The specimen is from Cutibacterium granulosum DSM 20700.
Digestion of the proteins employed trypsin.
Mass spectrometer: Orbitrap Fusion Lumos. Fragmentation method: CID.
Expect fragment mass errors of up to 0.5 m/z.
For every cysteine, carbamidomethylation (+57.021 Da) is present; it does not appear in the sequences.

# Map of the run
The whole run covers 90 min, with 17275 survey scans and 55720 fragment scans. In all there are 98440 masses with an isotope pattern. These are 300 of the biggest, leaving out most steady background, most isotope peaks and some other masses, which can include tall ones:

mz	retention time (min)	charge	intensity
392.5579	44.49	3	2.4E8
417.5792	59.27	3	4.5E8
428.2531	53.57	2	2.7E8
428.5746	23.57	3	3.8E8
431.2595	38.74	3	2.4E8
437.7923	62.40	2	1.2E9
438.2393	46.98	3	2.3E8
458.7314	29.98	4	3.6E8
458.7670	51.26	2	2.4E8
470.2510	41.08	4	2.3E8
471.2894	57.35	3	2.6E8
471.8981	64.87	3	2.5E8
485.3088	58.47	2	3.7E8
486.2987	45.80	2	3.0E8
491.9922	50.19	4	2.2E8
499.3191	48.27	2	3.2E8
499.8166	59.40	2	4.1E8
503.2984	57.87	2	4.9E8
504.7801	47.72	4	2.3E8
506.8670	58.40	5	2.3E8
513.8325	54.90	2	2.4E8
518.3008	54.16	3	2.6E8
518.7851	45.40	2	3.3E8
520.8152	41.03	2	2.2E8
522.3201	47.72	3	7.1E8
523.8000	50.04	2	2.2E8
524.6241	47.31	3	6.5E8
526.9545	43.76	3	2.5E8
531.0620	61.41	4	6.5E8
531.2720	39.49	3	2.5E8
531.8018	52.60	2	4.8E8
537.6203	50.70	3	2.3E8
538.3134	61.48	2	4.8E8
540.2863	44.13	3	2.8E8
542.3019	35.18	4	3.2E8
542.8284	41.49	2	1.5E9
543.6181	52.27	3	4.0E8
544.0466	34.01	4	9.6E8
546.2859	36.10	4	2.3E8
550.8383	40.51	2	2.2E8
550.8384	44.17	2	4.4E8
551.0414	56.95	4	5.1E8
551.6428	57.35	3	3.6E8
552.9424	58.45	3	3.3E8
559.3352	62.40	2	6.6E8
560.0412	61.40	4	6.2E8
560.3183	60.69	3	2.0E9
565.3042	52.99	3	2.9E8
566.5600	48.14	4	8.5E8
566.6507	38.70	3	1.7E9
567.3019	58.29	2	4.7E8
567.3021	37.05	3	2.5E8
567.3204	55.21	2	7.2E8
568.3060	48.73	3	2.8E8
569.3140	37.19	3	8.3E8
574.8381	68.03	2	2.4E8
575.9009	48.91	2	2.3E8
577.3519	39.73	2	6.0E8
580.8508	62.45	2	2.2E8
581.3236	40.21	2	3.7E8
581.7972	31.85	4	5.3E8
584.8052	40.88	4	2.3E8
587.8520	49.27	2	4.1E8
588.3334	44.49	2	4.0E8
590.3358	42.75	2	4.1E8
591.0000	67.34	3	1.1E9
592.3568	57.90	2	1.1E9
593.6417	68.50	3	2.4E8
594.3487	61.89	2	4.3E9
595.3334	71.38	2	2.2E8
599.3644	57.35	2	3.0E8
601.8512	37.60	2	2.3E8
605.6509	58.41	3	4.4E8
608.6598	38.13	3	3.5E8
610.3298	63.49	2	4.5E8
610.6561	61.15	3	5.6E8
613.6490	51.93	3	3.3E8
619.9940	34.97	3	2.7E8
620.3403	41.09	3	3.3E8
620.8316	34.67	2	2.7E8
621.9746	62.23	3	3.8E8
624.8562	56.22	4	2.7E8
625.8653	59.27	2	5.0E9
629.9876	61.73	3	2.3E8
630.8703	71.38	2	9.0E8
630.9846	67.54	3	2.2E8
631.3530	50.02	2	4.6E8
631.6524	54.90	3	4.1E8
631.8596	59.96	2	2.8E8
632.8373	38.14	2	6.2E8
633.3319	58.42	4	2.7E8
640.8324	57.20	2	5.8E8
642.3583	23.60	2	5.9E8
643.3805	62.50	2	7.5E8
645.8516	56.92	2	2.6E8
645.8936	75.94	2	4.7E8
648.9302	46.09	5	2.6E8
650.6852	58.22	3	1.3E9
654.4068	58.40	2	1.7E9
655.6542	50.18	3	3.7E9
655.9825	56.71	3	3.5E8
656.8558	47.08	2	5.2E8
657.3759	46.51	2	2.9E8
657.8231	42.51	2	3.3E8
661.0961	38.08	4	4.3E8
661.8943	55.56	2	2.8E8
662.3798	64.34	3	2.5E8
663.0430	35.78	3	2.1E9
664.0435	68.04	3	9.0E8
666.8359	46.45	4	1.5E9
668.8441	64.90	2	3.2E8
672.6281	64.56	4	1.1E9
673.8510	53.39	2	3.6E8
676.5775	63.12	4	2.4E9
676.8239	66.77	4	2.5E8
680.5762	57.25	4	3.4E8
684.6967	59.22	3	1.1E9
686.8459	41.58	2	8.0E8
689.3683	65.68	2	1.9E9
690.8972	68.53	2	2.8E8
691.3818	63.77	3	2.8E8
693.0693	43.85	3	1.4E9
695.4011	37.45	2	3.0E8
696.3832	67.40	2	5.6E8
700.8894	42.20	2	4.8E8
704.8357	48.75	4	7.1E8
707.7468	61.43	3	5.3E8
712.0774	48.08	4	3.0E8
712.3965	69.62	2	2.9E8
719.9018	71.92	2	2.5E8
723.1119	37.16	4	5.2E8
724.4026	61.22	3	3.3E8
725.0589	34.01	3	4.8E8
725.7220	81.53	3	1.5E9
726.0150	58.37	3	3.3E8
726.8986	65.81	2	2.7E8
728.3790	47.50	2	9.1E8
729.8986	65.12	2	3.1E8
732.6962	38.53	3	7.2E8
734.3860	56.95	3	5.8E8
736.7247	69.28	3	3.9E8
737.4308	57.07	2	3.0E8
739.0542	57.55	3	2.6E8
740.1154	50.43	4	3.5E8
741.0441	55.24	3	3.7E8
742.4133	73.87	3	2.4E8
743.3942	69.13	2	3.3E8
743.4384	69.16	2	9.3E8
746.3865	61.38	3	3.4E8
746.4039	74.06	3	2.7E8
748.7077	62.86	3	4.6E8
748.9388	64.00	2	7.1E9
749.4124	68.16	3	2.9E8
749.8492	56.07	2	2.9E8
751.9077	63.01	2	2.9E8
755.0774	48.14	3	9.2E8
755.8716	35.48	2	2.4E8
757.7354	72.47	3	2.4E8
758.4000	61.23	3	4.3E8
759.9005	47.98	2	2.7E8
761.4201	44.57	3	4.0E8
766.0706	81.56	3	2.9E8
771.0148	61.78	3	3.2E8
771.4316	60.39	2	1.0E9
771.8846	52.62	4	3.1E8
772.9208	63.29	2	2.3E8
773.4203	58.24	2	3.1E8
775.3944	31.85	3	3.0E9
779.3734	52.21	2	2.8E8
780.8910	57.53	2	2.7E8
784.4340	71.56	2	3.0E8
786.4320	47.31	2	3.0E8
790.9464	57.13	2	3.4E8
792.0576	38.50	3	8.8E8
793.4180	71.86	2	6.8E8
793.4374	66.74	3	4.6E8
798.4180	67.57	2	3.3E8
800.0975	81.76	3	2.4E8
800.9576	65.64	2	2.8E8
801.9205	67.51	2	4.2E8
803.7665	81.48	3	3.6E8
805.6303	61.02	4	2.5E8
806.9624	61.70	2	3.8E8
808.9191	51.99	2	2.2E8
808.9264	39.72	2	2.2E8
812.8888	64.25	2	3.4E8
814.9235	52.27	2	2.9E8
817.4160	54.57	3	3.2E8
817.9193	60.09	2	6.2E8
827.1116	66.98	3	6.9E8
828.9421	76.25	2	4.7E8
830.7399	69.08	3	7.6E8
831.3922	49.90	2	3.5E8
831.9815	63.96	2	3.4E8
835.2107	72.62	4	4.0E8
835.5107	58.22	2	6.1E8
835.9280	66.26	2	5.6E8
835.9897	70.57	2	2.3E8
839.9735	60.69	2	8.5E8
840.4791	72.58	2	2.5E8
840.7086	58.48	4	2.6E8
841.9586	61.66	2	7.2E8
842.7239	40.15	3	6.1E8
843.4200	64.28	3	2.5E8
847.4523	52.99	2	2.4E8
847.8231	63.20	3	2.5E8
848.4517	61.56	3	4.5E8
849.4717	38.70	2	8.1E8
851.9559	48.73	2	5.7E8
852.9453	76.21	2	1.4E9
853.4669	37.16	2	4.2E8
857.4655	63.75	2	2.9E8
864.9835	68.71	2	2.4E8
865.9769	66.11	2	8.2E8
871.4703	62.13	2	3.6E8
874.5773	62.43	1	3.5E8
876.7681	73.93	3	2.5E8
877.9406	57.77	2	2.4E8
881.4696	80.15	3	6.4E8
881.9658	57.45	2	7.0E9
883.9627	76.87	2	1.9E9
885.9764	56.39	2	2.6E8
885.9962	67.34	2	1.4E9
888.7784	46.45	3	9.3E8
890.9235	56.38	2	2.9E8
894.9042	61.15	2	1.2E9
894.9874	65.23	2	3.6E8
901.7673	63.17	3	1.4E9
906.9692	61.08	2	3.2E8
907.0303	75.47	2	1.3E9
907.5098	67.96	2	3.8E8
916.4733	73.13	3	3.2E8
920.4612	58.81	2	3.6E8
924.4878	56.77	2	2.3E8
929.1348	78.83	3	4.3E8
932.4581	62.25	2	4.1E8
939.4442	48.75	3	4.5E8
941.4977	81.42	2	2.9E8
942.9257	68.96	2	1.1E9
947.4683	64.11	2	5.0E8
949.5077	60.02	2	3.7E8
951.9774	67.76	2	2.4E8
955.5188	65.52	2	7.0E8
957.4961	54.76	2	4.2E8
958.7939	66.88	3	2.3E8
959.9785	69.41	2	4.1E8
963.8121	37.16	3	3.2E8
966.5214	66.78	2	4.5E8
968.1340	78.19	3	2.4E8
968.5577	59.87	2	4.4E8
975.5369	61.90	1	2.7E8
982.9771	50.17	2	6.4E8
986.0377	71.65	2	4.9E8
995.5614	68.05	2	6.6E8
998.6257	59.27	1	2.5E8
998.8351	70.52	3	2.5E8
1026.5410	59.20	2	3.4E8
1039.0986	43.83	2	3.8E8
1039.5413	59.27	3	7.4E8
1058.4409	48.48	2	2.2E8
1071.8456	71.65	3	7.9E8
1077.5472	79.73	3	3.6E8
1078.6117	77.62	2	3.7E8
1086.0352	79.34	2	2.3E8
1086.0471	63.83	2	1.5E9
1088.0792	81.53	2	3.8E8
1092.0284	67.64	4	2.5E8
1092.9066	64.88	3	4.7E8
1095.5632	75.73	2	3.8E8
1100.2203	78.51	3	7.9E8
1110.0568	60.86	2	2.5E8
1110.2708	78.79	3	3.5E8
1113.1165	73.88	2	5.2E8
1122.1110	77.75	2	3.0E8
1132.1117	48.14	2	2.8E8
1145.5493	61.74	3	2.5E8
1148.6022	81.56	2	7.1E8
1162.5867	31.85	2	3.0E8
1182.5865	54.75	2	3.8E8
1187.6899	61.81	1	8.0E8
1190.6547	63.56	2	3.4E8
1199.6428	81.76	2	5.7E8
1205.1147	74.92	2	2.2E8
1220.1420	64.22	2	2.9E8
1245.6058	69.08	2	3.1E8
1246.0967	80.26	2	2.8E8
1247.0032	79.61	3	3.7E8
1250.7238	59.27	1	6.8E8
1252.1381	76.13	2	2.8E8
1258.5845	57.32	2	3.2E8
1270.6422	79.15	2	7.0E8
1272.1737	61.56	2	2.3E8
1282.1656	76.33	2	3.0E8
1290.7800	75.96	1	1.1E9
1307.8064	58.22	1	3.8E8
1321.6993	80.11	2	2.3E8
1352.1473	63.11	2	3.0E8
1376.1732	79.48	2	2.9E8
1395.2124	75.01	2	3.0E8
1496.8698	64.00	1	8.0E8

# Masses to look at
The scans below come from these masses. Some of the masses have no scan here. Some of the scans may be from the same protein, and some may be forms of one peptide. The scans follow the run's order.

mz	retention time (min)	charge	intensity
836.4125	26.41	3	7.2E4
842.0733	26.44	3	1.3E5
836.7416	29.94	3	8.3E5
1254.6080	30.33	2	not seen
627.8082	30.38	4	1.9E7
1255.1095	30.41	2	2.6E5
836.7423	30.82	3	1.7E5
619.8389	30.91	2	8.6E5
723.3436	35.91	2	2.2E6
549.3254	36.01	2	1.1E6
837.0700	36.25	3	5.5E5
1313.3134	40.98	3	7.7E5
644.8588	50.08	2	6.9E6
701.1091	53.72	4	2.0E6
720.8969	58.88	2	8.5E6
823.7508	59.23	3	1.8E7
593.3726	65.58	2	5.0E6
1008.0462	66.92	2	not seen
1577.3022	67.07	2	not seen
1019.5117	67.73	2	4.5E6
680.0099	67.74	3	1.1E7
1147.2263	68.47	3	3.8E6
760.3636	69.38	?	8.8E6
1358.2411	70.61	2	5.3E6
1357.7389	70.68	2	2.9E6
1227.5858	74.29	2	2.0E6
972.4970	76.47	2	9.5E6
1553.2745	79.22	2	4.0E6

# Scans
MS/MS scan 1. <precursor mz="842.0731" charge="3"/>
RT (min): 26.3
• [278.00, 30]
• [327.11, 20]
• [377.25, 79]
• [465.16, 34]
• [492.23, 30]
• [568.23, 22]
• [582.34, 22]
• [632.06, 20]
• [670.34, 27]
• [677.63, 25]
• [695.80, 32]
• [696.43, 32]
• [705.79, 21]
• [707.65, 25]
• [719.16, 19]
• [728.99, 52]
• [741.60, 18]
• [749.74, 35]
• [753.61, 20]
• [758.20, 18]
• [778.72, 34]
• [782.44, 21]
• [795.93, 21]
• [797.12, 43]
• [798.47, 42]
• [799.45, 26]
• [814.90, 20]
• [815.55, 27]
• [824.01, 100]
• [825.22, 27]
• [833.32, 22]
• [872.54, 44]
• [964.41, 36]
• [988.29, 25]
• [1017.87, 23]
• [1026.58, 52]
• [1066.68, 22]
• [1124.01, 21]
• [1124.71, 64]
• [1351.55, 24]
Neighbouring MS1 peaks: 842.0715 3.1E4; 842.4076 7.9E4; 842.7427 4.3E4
Best hit: NYVN(deam)GSTHHAVM(ox)VAEVQHGVTTR
Probability: 0.75
Not ruled out: nothing close
Ions assigned:
- y6, 670.34
- y7, 798.47
- y9, 1026.58
- y21 2+, 1124.01
- b2, 278.00
- b4, 492.23
- b11-H2O 2+, 582.34
- y3 or b3, 377.25
- b14 2+ or y21 3+, 749.74
- y18 2+ or b18-NH3 2+, 988.29
- y7 isotope, 799.45

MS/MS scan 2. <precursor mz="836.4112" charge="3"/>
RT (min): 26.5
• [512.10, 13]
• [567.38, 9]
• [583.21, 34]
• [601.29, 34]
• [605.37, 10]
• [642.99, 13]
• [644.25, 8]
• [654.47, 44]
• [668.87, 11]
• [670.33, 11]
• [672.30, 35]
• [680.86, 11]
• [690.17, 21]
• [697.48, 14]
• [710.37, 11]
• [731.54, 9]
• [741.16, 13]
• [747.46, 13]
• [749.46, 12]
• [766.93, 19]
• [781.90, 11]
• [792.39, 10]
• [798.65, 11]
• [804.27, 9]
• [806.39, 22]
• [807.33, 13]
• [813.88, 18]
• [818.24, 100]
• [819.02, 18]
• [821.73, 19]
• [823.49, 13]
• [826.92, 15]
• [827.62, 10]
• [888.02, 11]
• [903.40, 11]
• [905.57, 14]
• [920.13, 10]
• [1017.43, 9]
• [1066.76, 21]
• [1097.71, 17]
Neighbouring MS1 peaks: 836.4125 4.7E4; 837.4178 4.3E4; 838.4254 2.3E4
Best hit: NYVNGSTHHAVMVAEVQHGVTTR
Probability: 0.75
Not ruled out: nothing close
Ions assigned:
- y6, 670.33
- y10, 1097.71
- y14 2+, 749.46
- y15 2+, 818.24
- y18 3+, 654.47
- y22 3+ or y7, 798.65

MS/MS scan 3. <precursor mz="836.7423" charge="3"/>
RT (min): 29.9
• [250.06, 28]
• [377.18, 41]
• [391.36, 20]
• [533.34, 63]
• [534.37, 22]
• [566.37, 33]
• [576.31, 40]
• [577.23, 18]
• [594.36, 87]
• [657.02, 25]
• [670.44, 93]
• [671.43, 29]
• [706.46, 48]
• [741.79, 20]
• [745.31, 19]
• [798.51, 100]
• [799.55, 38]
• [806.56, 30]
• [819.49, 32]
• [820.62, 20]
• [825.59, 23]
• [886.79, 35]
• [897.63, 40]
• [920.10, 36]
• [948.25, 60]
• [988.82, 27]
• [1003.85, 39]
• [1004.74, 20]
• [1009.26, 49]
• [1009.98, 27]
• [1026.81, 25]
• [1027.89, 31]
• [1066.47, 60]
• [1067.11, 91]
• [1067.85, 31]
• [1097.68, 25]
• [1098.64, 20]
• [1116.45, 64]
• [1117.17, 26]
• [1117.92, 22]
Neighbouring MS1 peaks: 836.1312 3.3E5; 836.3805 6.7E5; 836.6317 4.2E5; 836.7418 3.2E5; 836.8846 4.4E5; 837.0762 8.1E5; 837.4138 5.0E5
Best hit: NYVN(deam)GSTHHAVMVAEVQHGVTTR
Probability: 0.75
Not ruled out: nothing close
Ions assigned:
- y5, 533.34
- y6, 670.44
- y7, 798.51
- y8, 897.63
- y10, 1097.68
- y16 2+, 886.79
- y19 2+, 1009.26
- y21 2+, 1116.45
- b12 2+, 657.02
- b13 2+, 706.46
- b14 2+, 741.79
- b15 2+, 806.56
- b17 2+, 920.10
- b18 2+, 988.82
- b21 2+, 1117.17
- b21 3+, 745.31
- a2, 250.06
- b3 or y3, 377.18
- y20 2+ or b20 2+, 1066.47
- y5 isotope, 534.37
- y6 isotope, 671.43
- y7 isotope, 799.55
- y10 isotope, 1098.64

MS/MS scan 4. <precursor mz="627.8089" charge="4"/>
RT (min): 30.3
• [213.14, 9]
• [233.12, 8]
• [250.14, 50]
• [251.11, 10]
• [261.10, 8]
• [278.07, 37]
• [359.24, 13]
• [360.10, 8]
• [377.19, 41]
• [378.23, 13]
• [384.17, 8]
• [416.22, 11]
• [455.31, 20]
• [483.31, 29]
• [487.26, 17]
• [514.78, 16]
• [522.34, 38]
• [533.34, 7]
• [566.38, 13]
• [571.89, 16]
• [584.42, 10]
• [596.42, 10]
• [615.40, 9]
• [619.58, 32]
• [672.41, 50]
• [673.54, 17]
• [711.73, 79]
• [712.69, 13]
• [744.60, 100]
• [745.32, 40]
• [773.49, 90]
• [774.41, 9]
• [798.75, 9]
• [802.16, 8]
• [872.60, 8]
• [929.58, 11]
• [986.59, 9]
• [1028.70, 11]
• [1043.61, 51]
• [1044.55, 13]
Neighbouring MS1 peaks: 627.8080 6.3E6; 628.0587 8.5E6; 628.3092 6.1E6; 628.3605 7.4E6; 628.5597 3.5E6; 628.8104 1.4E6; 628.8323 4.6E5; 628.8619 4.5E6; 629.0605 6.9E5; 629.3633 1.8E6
Best hit: no peptide assigned

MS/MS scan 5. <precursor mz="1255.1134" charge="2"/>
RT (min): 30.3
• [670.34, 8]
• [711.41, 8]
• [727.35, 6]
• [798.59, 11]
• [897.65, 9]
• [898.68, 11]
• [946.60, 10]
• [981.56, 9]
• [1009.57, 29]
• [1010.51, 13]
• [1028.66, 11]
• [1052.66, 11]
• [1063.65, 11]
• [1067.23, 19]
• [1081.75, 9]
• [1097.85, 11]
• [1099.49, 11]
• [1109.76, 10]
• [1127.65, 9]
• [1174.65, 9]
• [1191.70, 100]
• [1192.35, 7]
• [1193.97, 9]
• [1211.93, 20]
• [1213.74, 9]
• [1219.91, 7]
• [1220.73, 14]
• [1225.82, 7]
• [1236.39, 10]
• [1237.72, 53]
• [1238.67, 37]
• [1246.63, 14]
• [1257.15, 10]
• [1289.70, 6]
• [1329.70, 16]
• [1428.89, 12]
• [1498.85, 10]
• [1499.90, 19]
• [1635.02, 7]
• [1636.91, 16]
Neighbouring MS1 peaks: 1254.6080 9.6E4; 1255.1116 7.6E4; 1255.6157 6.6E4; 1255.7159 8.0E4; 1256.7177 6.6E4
Best hit: NYVNGSTHHAVMVAEVQHGVTTR picked at isotope +2
Probability: 0.40
Not ruled out: NYVN(deam)GSTHHAVMVAEVQHGVTTR picked at isotope +1, probability 0.25; NYVNGSTHHAVMVAEVQ(deam)HGVTTR picked at isotope +1, probability 0.10; N(deam)YVNGSTHHAVMVAEVQHGVTTR picked at isotope +1, probability 0.05
Ions assigned under the best match:
- y6, 670.34
- y7, 798.59
- y8, 897.65
- y10, 1097.85
- y15, 1635.02
- b10, 1081.75
- b10-H2O, 1063.65

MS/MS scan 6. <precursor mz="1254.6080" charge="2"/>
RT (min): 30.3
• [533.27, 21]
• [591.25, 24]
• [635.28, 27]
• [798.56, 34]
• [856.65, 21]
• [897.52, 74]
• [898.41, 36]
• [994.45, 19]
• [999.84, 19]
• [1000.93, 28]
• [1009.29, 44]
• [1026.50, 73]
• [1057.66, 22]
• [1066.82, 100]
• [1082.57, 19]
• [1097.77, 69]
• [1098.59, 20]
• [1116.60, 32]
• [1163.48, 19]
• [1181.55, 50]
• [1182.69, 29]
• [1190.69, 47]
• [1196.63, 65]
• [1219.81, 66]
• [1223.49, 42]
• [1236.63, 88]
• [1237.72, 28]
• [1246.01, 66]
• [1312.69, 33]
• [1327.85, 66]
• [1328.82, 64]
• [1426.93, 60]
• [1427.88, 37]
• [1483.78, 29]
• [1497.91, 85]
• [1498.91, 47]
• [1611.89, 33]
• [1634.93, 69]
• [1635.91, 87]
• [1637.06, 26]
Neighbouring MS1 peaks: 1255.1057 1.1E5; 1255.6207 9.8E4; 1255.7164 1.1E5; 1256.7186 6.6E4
Best hit: NYVN(deam)GSTHHAVMVAEVQHGVTTR
Probability: 0.85
Not ruled out: nothing close
Ions assigned:
- y5, 533.27
- y7, 798.56
- y8, 897.52
- y9, 1026.50
- y10, 1097.77
- y11, 1196.63
- y12, 1327.85
- y13, 1426.93
- y14, 1497.91
- y15, 1634.93
- y19 2+, 1009.29
- b10, 1082.57
- b11, 1181.55
- b11 2+, 591.25
- b12, 1312.69
- b15, 1611.89
- b9-NH3, 994.45
- b11-H2O, 1163.48
- y20-H2O 2+ or b20-H2O 2+, 1057.66
- y20 2+ or b20 2+, 1066.82
- parent-H2O 2+, 1246.01
- y8 isotope, 898.41
- y10 isotope, 1098.59
- b11 isotope, 1182.69
- y12 isotope, 1328.82
- y13 isotope, 1427.88
- y14 isotope, 1498.91
- y15 isotope, 1635.91

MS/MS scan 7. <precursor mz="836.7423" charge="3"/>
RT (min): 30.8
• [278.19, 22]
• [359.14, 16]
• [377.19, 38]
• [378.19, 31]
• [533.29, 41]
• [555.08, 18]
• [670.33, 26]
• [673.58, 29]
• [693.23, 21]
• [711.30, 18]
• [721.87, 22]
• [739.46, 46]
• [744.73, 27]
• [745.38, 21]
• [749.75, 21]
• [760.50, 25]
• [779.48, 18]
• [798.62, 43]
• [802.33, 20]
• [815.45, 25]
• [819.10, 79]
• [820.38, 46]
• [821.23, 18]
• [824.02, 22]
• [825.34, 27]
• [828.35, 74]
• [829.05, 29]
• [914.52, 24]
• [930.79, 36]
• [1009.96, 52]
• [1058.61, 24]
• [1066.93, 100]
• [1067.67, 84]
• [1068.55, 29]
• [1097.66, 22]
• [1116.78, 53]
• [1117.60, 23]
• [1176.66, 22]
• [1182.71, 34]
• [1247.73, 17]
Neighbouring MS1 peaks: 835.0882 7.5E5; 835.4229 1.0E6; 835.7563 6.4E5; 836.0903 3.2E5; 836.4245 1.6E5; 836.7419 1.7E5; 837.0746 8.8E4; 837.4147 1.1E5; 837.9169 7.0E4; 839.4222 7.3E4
Best hit: NYVN(deam)GSTHHAVMVAEVQHGVTTR
Probability: 0.50
Not ruled out: N(deam)YVNGSTHHAVMVAEVQHGVTTR, probability 0.05
Ions assigned under the best match:
- y5, 533.29
- y6, 670.33
- y10, 1097.66
- y14 2+, 749.75
- b2, 278.19
- b21 3+, 745.38
- b3-H2O or y3-H2O, 359.14
- y3 or b3, 377.19
- y20 3+ or b20 3+, 711.30
- y22 3+ or y7, 798.62
- y20 2+ or b20 2+, 1066.93

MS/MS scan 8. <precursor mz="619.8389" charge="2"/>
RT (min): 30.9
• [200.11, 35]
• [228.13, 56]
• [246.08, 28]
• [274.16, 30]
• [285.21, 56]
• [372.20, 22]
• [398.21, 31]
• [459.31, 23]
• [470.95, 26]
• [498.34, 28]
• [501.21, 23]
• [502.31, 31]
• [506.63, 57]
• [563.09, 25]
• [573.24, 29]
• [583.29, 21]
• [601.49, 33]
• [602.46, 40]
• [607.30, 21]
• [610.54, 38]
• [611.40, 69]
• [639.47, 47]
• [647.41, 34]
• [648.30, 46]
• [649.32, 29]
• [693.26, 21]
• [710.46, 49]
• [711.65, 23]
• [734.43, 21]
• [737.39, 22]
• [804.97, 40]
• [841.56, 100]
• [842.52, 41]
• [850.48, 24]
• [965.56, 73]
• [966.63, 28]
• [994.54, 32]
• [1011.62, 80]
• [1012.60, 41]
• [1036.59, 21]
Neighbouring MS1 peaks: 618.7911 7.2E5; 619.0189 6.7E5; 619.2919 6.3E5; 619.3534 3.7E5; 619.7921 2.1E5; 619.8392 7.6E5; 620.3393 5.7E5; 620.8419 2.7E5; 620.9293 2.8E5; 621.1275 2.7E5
Best hit: none found

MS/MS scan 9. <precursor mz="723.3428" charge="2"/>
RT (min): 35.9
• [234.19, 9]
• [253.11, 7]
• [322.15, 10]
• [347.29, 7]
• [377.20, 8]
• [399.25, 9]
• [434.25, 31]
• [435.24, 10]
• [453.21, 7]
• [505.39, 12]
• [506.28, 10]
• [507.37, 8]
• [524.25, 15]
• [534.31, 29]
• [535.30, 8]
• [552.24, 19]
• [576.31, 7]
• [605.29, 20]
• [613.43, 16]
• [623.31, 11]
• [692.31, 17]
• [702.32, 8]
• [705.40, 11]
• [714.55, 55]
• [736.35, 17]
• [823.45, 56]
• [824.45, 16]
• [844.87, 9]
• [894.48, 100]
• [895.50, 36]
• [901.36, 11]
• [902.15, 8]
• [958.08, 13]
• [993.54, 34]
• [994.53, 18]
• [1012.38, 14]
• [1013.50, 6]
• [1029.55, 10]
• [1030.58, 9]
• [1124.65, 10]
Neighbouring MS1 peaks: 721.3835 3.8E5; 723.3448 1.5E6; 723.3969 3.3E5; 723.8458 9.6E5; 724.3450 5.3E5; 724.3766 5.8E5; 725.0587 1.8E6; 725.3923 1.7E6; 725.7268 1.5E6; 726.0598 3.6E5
Best hit: YGTMVASCAASLSK
Probability: 0.99
Not ruled out: nothing close
Ions assigned:
- y2, 234.19
- y3, 347.29
- y4, 434.25
- y5, 505.39
- y6, 576.31
- y7, 736.35
- y8, 823.45
- y9, 894.48
- y10, 993.54
- y11, 1124.65
- y12 2+, 613.43
- b3, 322.15
- b4, 453.21
- b5, 552.24
- b6, 623.31
- b10, 1012.38
- b5-H2O, 534.31
- b6-H2O, 605.29
- b7-H2O, 692.31
- a5, 524.25
- parent-H2O 2+, 714.55
- b5-H2O isotope, 535.30
- y8 isotope, 824.45
- y9 isotope, 895.50
- y10 isotope, 994.53
- b10 isotope, 1013.50

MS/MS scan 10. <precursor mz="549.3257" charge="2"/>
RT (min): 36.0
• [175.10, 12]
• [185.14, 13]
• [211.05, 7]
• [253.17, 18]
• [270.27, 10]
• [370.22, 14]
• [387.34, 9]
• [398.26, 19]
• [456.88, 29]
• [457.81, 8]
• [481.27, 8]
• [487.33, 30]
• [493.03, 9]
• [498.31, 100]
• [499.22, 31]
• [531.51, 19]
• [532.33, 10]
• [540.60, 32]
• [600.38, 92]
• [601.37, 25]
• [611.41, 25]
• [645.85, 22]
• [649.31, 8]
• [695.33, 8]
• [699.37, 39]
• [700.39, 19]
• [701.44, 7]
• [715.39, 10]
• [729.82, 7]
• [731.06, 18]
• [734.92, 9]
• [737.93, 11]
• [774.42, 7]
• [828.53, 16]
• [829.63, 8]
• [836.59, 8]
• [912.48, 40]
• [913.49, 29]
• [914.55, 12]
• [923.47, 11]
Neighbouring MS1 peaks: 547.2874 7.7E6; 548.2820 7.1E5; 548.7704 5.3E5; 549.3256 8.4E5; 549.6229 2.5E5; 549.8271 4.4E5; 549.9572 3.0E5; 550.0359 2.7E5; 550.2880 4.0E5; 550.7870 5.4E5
Best hit: LRLDLPGASR
Probability: 0.99
Not ruled out: nothing close
Ions assigned:
- y1, 175.10
- y5, 487.33
- y6, 600.38
- y7, 715.39
- y8, 828.53
- y9 2+, 493.03
- b2, 270.27
- b4, 498.31
- b5, 611.41
- b8, 836.59
- b9, 923.47
- b2-NH3, 253.17
- b4-NH3, 481.27
- parent-H2O 2+, 540.60
- b4 isotope, 499.22
- y6 isotope, 601.37
- y8 isotope, 829.63

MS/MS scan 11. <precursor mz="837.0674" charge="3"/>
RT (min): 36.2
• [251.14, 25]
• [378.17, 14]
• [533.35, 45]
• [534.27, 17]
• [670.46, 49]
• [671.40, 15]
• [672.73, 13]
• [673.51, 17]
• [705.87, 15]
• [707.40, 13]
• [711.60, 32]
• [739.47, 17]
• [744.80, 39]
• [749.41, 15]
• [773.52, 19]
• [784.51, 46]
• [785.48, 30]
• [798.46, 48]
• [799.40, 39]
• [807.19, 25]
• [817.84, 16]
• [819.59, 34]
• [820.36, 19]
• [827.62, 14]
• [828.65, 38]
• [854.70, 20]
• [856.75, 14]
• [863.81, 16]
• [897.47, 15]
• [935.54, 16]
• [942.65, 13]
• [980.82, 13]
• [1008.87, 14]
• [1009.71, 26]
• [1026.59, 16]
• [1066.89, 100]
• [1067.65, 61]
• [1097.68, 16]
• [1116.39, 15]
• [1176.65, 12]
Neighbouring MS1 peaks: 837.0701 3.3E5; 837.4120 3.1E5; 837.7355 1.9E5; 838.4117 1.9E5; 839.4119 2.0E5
Relative to scan 6, the neutral mass is about 0.98 Da heavier. Shared peaks include that scan's y5, y7, y8, y9 and y10.
Best hit: N(deam)YVN(deam)GSTHHAVMVAEVQHGVTTR
Probability: 0.90
Not ruled out: nothing close
Ions assigned:
- y5, 533.35
- y6, 670.46
- y7, 798.46
- y8, 897.47
- y9, 1026.59
- y10, 1097.68
- y14 2+, 749.41
- y15 2+, 817.84
- y18 2+, 980.82
- y20 3+, 711.60
- y21 2+, 1116.39
- y21 3+, 744.80
- b3, 378.17
- b15 2+, 807.19
- b16 2+, 856.75
- a2, 251.14
- y20 2+ or b20 2+, 1066.89
- y5 isotope, 534.27
- y6 isotope, 671.40

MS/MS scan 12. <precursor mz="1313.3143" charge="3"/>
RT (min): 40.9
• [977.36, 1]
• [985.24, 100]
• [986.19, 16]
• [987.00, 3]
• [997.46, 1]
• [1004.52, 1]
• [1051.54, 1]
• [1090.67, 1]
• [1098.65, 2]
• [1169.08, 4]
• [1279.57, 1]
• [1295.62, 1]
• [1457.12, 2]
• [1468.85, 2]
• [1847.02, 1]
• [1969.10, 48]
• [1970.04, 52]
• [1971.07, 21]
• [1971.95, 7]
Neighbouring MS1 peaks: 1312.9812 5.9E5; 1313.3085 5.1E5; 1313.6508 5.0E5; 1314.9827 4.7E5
Best hit: AVREIGM(ox)LDDEIVPTSGDATAESHGVPN(deam)MAGVTVLGRR
Probability: 0.40
Not ruled out: AVREIGMLDDEIVPTSGDATAESHGVPN(deam)M(ox)AGVTVLGRR, probability 0.10
Ions assigned under the best match: no assignments

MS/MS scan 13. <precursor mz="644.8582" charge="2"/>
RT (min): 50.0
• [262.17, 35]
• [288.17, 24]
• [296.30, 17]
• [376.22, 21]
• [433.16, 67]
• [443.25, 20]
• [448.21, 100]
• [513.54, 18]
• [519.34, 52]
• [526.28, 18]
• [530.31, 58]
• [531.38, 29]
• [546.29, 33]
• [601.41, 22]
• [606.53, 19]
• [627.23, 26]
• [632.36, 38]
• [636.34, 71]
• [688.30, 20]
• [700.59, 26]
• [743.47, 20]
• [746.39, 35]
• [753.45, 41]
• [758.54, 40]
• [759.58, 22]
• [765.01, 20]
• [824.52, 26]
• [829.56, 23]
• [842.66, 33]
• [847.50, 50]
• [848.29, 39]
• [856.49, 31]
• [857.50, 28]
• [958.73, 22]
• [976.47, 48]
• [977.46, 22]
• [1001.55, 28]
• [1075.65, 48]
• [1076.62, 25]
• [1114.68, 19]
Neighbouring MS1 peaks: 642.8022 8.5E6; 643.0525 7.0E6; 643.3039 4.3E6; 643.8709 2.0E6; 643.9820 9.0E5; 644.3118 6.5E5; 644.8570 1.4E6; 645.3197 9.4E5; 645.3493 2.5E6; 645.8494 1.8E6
Best hit: SVTTAEVAEIIR
Probability: 0.99
Not ruled out: nothing close
Ions assigned:
- y4, 530.31
- y5, 601.41
- y6, 700.59
- y7, 829.56
- b7, 688.30
- b11, 1114.68
- b5-NH3, 443.25
- b3 or y2, 288.17
- y9 or b10, 1001.55
- parent-H2O 2+, 636.34

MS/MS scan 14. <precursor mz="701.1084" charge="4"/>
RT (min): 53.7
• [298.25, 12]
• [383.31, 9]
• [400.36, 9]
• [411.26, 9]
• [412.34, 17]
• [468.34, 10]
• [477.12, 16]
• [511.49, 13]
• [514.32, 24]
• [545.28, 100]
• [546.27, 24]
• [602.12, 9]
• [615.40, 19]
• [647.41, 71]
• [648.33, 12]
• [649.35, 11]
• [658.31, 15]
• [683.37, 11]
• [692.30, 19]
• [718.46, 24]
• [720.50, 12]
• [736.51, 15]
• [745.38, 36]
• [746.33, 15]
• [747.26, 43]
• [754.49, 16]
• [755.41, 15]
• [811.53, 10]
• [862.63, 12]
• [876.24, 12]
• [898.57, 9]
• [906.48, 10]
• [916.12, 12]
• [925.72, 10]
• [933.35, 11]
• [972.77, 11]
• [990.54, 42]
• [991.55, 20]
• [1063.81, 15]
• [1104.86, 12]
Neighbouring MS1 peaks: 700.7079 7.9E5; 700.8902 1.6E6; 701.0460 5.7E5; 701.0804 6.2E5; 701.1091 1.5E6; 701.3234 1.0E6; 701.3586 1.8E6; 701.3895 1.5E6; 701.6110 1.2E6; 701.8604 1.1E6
Best hit: RHPASETIEPDVPDSAQLLSLPDSAR
Probability: 0.90
Not ruled out: nothing close
Ions assigned:
- y5, 545.28
- y6, 658.31
- y7, 745.38
- b9 2+, 511.49
- b17 2+, 916.12
- b18 2+, 972.77
- y5 isotope, 546.27
- y7 isotope, 746.33

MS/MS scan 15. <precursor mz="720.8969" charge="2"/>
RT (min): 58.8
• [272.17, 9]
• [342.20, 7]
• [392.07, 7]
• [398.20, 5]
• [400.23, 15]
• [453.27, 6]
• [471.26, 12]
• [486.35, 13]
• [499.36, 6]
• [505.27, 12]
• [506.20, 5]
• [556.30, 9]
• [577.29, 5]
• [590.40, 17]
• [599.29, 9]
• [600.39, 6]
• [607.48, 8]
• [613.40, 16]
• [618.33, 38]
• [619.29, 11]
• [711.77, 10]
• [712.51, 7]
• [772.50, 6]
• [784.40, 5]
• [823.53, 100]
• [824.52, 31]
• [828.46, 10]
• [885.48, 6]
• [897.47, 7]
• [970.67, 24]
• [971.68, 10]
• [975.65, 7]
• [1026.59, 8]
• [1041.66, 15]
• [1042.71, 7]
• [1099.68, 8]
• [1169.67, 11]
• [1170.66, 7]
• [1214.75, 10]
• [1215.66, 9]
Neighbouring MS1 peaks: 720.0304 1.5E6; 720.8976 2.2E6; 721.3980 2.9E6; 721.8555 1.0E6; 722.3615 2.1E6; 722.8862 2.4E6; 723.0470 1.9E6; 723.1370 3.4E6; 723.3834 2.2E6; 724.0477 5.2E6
Best hit: LIDEFPLGGVQPR
Probability: 0.99
Not ruled out: nothing close
Ions assigned:
- y2, 272.17
- y3, 400.23
- y4, 499.36
- y5, 556.30
- y6, 613.40
- y8, 823.53
- y9, 970.67
- y10, 1099.68
- y11, 1214.75
- b3, 342.20
- b4, 471.26
- b5, 618.33
- b7, 828.46
- b8, 885.48
- b10, 1041.66
- b11, 1169.67
- b4-H2O, 453.27
- a5, 590.40
- parent-H2O 2+, 711.77
- b5 isotope, 619.29
- y8 isotope, 824.52
- y9 isotope, 971.68
- b10 isotope, 1042.71
- b11 isotope, 1170.66
- y11 isotope, 1215.66

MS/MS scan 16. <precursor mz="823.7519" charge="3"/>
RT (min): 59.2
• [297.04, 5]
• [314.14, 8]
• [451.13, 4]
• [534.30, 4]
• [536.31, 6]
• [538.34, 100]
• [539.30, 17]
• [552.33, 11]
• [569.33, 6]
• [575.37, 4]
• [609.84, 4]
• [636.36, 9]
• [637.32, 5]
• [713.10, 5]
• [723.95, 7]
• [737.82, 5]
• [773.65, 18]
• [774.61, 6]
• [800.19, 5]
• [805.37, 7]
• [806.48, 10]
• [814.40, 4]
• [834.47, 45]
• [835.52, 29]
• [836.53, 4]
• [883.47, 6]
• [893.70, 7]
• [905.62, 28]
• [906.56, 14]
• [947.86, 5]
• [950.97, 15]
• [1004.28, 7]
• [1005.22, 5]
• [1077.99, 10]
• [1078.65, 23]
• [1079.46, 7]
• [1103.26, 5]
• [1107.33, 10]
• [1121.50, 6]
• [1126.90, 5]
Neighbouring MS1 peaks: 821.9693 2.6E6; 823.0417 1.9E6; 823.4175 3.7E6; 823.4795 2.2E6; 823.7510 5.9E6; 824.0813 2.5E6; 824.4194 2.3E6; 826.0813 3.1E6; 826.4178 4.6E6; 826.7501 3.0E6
Best hit: RAGADVVIVAAHTGEEYQQEPTK
Probability: 0.60
Not ruled out: nothing close
Ions assigned:
- y12 2+, 723.95
- y17 2+, 950.97
- y21 2+, 1121.50
- b6-H2O, 552.33

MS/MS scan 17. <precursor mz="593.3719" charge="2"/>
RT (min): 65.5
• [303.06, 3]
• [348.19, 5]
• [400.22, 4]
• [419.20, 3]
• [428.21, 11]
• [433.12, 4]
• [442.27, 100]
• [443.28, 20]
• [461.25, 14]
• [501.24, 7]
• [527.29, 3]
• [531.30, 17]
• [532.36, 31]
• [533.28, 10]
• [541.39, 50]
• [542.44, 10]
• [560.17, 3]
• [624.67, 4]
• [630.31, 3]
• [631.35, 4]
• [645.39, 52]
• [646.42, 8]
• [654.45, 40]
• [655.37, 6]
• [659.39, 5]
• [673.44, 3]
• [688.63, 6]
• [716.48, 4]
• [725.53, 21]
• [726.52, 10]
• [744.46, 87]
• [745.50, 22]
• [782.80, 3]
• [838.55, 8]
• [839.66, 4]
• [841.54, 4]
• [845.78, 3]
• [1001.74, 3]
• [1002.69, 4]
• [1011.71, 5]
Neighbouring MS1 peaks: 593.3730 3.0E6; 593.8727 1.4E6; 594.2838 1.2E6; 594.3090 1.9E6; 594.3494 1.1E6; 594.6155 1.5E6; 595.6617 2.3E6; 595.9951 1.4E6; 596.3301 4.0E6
Best hit: AIYLALVPGIR
Probability: 0.99
Not ruled out: nothing close
Ions assigned:
- y4, 442.27
- y5, 541.39
- y6, 654.45
- y7, 725.53
- y8, 838.55
- y9, 1001.74
- b3, 348.19
- b4, 461.25
- b5, 532.36
- b6, 645.39
- b7, 744.46
- b8, 841.54
- b10, 1011.71
- a7, 716.48
- b5 isotope, 533.28
- y5 isotope, 542.44
- b6 isotope, 646.42
- y6 isotope, 655.37
- y7 isotope, 726.52
- b7 isotope, 745.50
- y8 isotope, 839.66

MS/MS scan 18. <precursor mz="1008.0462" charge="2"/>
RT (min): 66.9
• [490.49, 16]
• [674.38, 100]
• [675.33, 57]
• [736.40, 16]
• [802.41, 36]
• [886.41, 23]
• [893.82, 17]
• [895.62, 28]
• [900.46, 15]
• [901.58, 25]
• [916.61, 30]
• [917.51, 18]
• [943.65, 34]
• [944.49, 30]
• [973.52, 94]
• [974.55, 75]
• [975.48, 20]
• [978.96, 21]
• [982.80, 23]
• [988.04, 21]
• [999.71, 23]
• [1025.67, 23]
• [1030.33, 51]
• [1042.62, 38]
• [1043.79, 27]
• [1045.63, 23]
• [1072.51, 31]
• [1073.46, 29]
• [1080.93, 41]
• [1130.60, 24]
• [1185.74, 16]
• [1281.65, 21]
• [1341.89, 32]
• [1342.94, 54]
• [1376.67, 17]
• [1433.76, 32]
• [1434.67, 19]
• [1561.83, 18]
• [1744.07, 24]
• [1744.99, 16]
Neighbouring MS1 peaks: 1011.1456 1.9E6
Best hit: LVIYGLGNLVGNQPSSMPR
Probability: 0.99
Not ruled out: nothing close
Ions assigned:
- y4, 490.49
- y6, 674.38
- y7, 802.41
- y8, 916.61
- y9, 973.52
- y10, 1072.51
- y11, 1185.74
- b9, 943.65
- b10, 1042.62
- b13, 1341.89
- b17, 1744.07
- y12-H2O, 1281.65
- b10-NH3, 1025.67
- y6 isotope, 675.33
- y8 isotope, 917.51
- y9 isotope, 974.55
- b10 isotope, 1043.79
- b17 isotope, 1744.99

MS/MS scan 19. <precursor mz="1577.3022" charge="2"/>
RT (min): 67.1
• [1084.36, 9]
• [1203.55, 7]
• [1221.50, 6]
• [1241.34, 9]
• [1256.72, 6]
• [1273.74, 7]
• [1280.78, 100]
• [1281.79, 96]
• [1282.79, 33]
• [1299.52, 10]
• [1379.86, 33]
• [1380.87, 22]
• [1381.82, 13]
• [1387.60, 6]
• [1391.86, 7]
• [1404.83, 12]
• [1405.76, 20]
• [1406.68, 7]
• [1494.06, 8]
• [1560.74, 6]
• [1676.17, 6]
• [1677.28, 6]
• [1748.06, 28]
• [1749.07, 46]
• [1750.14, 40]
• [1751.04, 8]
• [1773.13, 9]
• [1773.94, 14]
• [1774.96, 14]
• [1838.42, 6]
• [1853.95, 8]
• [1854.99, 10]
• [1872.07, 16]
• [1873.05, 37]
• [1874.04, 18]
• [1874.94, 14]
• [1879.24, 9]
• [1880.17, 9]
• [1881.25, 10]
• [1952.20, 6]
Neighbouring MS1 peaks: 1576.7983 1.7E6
Best hit: LVDQTPSSSDATAMPSAIVPGPESQLLVAN(deam)R picked at isotope +1
Probability: 0.35
Not ruled out: LVDQ(deam)TPSSSDATAMPSAIVPGPESQLLVANR picked at isotope +1, probability 0.10; LVDQTPSSSDATAMPSAIVPGPESQ(deam)LLVANR picked at isotope +1, probability 0.10
Ions assigned under the best match:
- y13, 1380.87
- y14, 1494.06
- y17, 1749.07
- y18, 1880.17
- b13, 1273.74
- b14, 1404.83
- b19, 1872.07
- y25-H2O 2+, 1241.34
- b13-NH3, 1256.72
- b19-H2O, 1853.95
- b20-NH3, 1952.20
- y13 isotope, 1381.82
- y17 isotope, 1750.14
- y18 isotope, 1881.25

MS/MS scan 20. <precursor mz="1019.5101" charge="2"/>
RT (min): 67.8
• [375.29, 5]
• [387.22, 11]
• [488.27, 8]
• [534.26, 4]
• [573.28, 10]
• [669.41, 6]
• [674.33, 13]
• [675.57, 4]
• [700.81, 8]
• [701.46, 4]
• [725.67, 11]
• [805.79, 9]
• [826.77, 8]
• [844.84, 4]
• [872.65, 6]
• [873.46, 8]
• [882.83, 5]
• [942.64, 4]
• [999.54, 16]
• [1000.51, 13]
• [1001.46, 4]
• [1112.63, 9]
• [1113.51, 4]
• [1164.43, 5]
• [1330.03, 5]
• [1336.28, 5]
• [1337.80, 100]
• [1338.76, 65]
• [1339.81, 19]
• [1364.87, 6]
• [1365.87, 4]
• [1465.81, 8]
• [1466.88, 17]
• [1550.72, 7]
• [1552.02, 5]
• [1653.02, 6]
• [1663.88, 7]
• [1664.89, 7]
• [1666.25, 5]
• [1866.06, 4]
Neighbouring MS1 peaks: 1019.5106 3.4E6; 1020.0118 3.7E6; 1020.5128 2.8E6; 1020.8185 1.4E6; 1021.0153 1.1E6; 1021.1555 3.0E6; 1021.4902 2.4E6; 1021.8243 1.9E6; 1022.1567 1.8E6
Best hit: SWIWQPQLGHMWIAER
Probability: 0.99
Not ruled out: nothing close
Ions assigned:
- y3, 375.29
- y4, 488.27
- y5, 674.33
- y6, 805.79
- y7, 942.64
- y8, 999.54
- y9, 1112.63
- y11, 1337.80
- y11 2+, 669.41
- y12, 1465.81
- y13 2+, 826.77
- b3, 387.22
- b4, 573.28
- b5, 701.46
- b11, 1364.87
- b12, 1550.72
- b13, 1663.88
- y9 isotope, 1113.51
- y11 isotope, 1338.76
- b11 isotope, 1365.87
- b13 isotope, 1664.89

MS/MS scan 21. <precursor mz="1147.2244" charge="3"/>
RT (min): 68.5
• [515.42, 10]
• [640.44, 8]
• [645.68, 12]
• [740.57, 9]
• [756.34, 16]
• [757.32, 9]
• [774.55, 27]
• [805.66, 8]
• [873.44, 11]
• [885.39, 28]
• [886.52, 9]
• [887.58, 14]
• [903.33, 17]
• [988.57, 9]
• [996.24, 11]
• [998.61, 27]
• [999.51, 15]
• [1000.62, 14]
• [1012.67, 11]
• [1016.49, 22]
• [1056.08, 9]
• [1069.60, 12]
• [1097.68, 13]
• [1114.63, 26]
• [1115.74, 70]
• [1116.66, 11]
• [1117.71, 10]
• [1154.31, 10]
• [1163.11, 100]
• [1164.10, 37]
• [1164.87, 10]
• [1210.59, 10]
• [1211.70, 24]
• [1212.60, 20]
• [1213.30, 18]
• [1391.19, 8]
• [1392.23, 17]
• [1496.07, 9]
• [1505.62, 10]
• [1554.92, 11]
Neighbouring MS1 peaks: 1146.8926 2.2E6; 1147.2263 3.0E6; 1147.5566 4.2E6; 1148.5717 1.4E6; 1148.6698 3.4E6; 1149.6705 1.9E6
Best hit: EIGMLDDEIVPTSGDATAESHGVPN(deam)MAGVTVLGR
Probability: 0.50
Not ruled out: EIGMLDDEIVPTSGDATAESHGVPNMAGVTVLGR picked at isotope +1, probability 0.05; EIGMLDDEIVPTSGDATAESHGVPNMAGVTVLGR(cit), probability 0.05
Ions assigned under the best match:
- y11, 1115.74
- y23 2+, 1114.63
- y28 2+, 1391.19
- y30 2+, 1505.62
- b7, 774.55
- b8, 903.33
- b24 2+, 1211.70
- b7-H2O, 756.34
- a9, 988.57
- b8-H2O or y9-H2O, 885.39
- b9 or b20 2+, 1016.49
- y11-H2O or b10-H2O, 1097.68
- b23-H2O 2+ or y24-H2O 2+, 1154.31
- y24 2+ or b23 2+, 1163.11
- b7-H2O isotope, 757.32
- y11 isotope, 1116.66

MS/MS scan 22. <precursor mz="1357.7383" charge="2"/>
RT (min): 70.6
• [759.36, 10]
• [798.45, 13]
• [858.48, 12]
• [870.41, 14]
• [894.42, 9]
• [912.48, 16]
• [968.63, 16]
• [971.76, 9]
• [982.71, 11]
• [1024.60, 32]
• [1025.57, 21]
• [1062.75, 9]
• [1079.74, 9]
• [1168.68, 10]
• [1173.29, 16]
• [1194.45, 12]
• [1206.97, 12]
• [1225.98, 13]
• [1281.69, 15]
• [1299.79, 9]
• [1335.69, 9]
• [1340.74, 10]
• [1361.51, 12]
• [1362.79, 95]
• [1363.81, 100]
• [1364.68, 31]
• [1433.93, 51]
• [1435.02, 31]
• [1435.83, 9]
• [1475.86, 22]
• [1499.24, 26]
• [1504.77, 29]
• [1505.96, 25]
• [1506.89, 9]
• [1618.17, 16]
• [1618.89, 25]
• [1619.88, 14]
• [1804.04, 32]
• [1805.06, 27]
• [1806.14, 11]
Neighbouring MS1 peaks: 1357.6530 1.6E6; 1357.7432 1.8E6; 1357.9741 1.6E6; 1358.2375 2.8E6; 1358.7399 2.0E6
Best hit: LSGLGLEQIGELAAPAGLGPCHALLTR
Probability: 0.90
Not ruled out: nothing close
Ions assigned:
- y7, 870.41
- y9, 1024.60
- y11, 1194.45
- y13, 1362.79
- y14, 1433.93
- y15, 1504.77
- y16, 1618.17
- y18, 1804.04
- b8, 798.45
- b10, 968.63
- b13, 1281.69
- b9-NH3, 894.42
- b11-H2O, 1079.74
- b14-NH3, 1335.69
- y9 isotope, 1025.57
- y13 isotope, 1363.81
- y14 isotope, 1435.02
- y15 isotope, 1505.96
- y18 isotope, 1805.06

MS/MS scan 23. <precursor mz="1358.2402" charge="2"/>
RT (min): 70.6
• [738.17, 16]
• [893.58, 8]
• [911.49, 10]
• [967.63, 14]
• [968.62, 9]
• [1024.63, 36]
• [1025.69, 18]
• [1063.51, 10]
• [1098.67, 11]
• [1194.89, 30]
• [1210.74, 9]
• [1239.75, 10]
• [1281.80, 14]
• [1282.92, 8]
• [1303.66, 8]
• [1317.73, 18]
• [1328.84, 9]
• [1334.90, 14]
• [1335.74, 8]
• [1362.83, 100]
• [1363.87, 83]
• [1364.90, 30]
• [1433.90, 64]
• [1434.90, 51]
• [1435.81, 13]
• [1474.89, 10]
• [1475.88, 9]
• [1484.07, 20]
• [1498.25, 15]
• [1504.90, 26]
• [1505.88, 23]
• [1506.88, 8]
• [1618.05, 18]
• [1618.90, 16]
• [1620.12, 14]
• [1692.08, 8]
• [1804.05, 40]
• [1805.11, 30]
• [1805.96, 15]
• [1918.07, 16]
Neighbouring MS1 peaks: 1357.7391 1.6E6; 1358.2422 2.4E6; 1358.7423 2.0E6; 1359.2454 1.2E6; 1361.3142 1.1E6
Best hit: LSGLGLEQIGELAAPAGLGPCHALLTR picked at isotope +1
Probability: 0.90
Not ruled out: nothing close
Ions assigned:
- y8, 967.63
- y9, 1024.63
- y11, 1194.89
- y13, 1362.83
- y14, 1433.90
- y15, 1504.90
- y16, 1618.05
- y18, 1804.05
- b9, 911.49
- b10, 968.62
- b12, 1210.74
- b13, 1281.80
- b9-H2O, 893.58
- b14-H2O, 1334.90
- y9 isotope, 1025.69
- b13 isotope, 1282.92
- b14-H2O isotope, 1335.74
- y13 isotope, 1363.87
- y14 isotope, 1434.90
- y15 isotope, 1505.88
- y16 isotope, 1618.90
- y18 isotope, 1805.11

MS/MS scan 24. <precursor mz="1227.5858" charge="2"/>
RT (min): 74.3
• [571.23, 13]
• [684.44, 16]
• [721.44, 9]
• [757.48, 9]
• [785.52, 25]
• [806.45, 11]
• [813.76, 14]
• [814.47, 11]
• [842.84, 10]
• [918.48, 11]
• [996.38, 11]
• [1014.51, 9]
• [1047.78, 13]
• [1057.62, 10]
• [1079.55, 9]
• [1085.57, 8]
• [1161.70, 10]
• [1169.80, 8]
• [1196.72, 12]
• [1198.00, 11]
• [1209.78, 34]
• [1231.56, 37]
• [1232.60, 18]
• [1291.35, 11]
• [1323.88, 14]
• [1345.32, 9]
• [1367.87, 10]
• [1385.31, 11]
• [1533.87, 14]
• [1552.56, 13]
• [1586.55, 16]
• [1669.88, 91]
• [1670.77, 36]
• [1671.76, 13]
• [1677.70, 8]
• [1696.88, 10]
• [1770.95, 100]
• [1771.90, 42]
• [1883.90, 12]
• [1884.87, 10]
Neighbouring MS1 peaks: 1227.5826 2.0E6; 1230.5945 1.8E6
Best hit: not identified

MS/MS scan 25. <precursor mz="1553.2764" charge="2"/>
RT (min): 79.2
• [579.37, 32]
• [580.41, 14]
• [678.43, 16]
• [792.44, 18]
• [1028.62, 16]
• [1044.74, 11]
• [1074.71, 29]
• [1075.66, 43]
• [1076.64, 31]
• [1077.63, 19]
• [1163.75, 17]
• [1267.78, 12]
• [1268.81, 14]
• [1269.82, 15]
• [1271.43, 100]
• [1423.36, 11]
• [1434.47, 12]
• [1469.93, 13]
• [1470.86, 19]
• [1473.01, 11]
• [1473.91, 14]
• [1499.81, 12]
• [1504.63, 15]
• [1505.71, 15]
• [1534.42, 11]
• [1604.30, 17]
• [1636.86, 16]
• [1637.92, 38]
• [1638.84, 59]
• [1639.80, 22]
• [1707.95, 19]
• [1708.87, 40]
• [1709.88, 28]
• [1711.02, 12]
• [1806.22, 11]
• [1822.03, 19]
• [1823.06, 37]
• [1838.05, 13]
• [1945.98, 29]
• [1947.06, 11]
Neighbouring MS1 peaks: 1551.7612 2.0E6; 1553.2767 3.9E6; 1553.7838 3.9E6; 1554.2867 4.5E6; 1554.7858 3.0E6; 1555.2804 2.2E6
Best hit: none found

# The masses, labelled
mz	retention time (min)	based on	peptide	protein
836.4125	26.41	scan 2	NYVNGSTHHAVMVAEVQHGVTTR (uncertain)	Inositol monophosphatase (A0A9X5LTQ4), if the peptide is right
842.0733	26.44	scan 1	NYVN(deam)GSTHHAVM(ox)VAEVQHGVTTR (uncertain)	Inositol monophosphatase (A0A9X5LTQ4), if the peptide is right
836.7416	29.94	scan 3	NYVN(deam)GSTHHAVMVAEVQHGVTTR (uncertain)	Inositol monophosphatase (A0A9X5LTQ4), if the peptide is right
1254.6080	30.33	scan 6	NYVN(deam)GSTHHAVMVAEVQHGVTTR	Inositol monophosphatase (A0A9X5LTQ4)
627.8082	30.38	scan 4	no label	-
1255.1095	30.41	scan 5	NYVNGSTHHAVMVAEVQHGVTTR picked at isotope +2 (uncertain)	Inositol monophosphatase (A0A9X5LTQ4)
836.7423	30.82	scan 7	NYVN(deam)GSTHHAVMVAEVQHGVTTR (uncertain)	Inositol monophosphatase (A0A9X5LTQ4), if the peptide is right
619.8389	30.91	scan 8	no label	-
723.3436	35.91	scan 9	YGTMVASCAASLSK	Transcriptional regulator (U1FCQ3)
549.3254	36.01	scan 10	LRLDLPGASR	3-carboxymuconate cyclase (U1F3E4)
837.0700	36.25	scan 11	N(deam)YVN(deam)GSTHHAVMVAEVQHGVTTR	Inositol monophosphatase (A0A9X5LTQ4)
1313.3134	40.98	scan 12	AVREIGM(ox)LDDEIVPTSGDATAESHGVPN(deam)MAGVTVLGRR (only a guess)	DUF3499 domain-containing protein (A0A9X5LVR8), if the peptide is right
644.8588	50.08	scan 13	SVTTAEVAEIIR	Inositol monophosphatase (A0A9X5LTQ4)
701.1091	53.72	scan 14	RHPASETIEPDVPDSAQLLSLPDSAR	Inositol monophosphatase (A0A9X5LTQ4)
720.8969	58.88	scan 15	LIDEFPLGGVQPR	3-carboxymuconate cyclase (U1F3E4)
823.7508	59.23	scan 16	RAGADVVIVAAHTGEEYQQEPTK (uncertain)	Putative enzyme of poly-gamma-glutamate biosynthesis (Capsule formation) (U1F2L5), if the peptide is right
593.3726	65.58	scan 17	AIYLALVPGIR	Transcriptional regulator (U1FCQ3)
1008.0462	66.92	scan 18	LVIYGLGNLVGNQPSSMPR	Putative enzyme of poly-gamma-glutamate biosynthesis (Capsule formation) (U1F2L5)
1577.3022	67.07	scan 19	LVDQTPSSSDATAMPSAIVPGPESQLLVAN(deam)R picked at isotope +1 (only a guess)	3-carboxymuconate cyclase (U1F3E4), if the peptide is right
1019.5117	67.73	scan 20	SWIWQPQLGHMWIAER	Inositol monophosphatase (A0A9X5LTQ4)
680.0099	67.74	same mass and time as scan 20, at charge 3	SWIWQPQLGHMWIAER	Inositol monophosphatase (A0A9X5LTQ4)
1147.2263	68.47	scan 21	EIGMLDDEIVPTSGDATAESHGVPN(deam)MAGVTVLGR (uncertain)	DUF3499 domain-containing protein (A0A9X5LVR8), if the peptide is right
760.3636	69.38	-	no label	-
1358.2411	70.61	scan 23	LSGLGLEQIGELAAPAGLGPCHALLTR picked at isotope +1	3-carboxymuconate cyclase (U1F3E4)
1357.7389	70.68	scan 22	LSGLGLEQIGELAAPAGLGPCHALLTR	3-carboxymuconate cyclase (U1F3E4)
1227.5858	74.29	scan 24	no label	-
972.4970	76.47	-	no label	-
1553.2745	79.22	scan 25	no label	-

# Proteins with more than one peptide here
- Scans 5, 6, 11, 13, 14 and 20: 4 peptides of Inositol monophosphatase (L860_05040, A0A9X5LTQ4). These scans cover residues 2-13, 97-135 and 151-176 of its 287 residues. Scans 1, 2, 3 and 7 may belong here too.
- Scans 9 and 17: 2 peptides of Transcriptional regulator (H641_04921, U1FCQ3). These scans cover residues 114-124 and 201-214 of its 260 residues.
- Scans 10, 15, 22 and 23: 3 peptides of 3-carboxymuconate cyclase (H641_00362, U1F3E4). These scans cover residues 179-205, 287-299 and 332-341 of its 349 residues. Scan 19 may belong here too.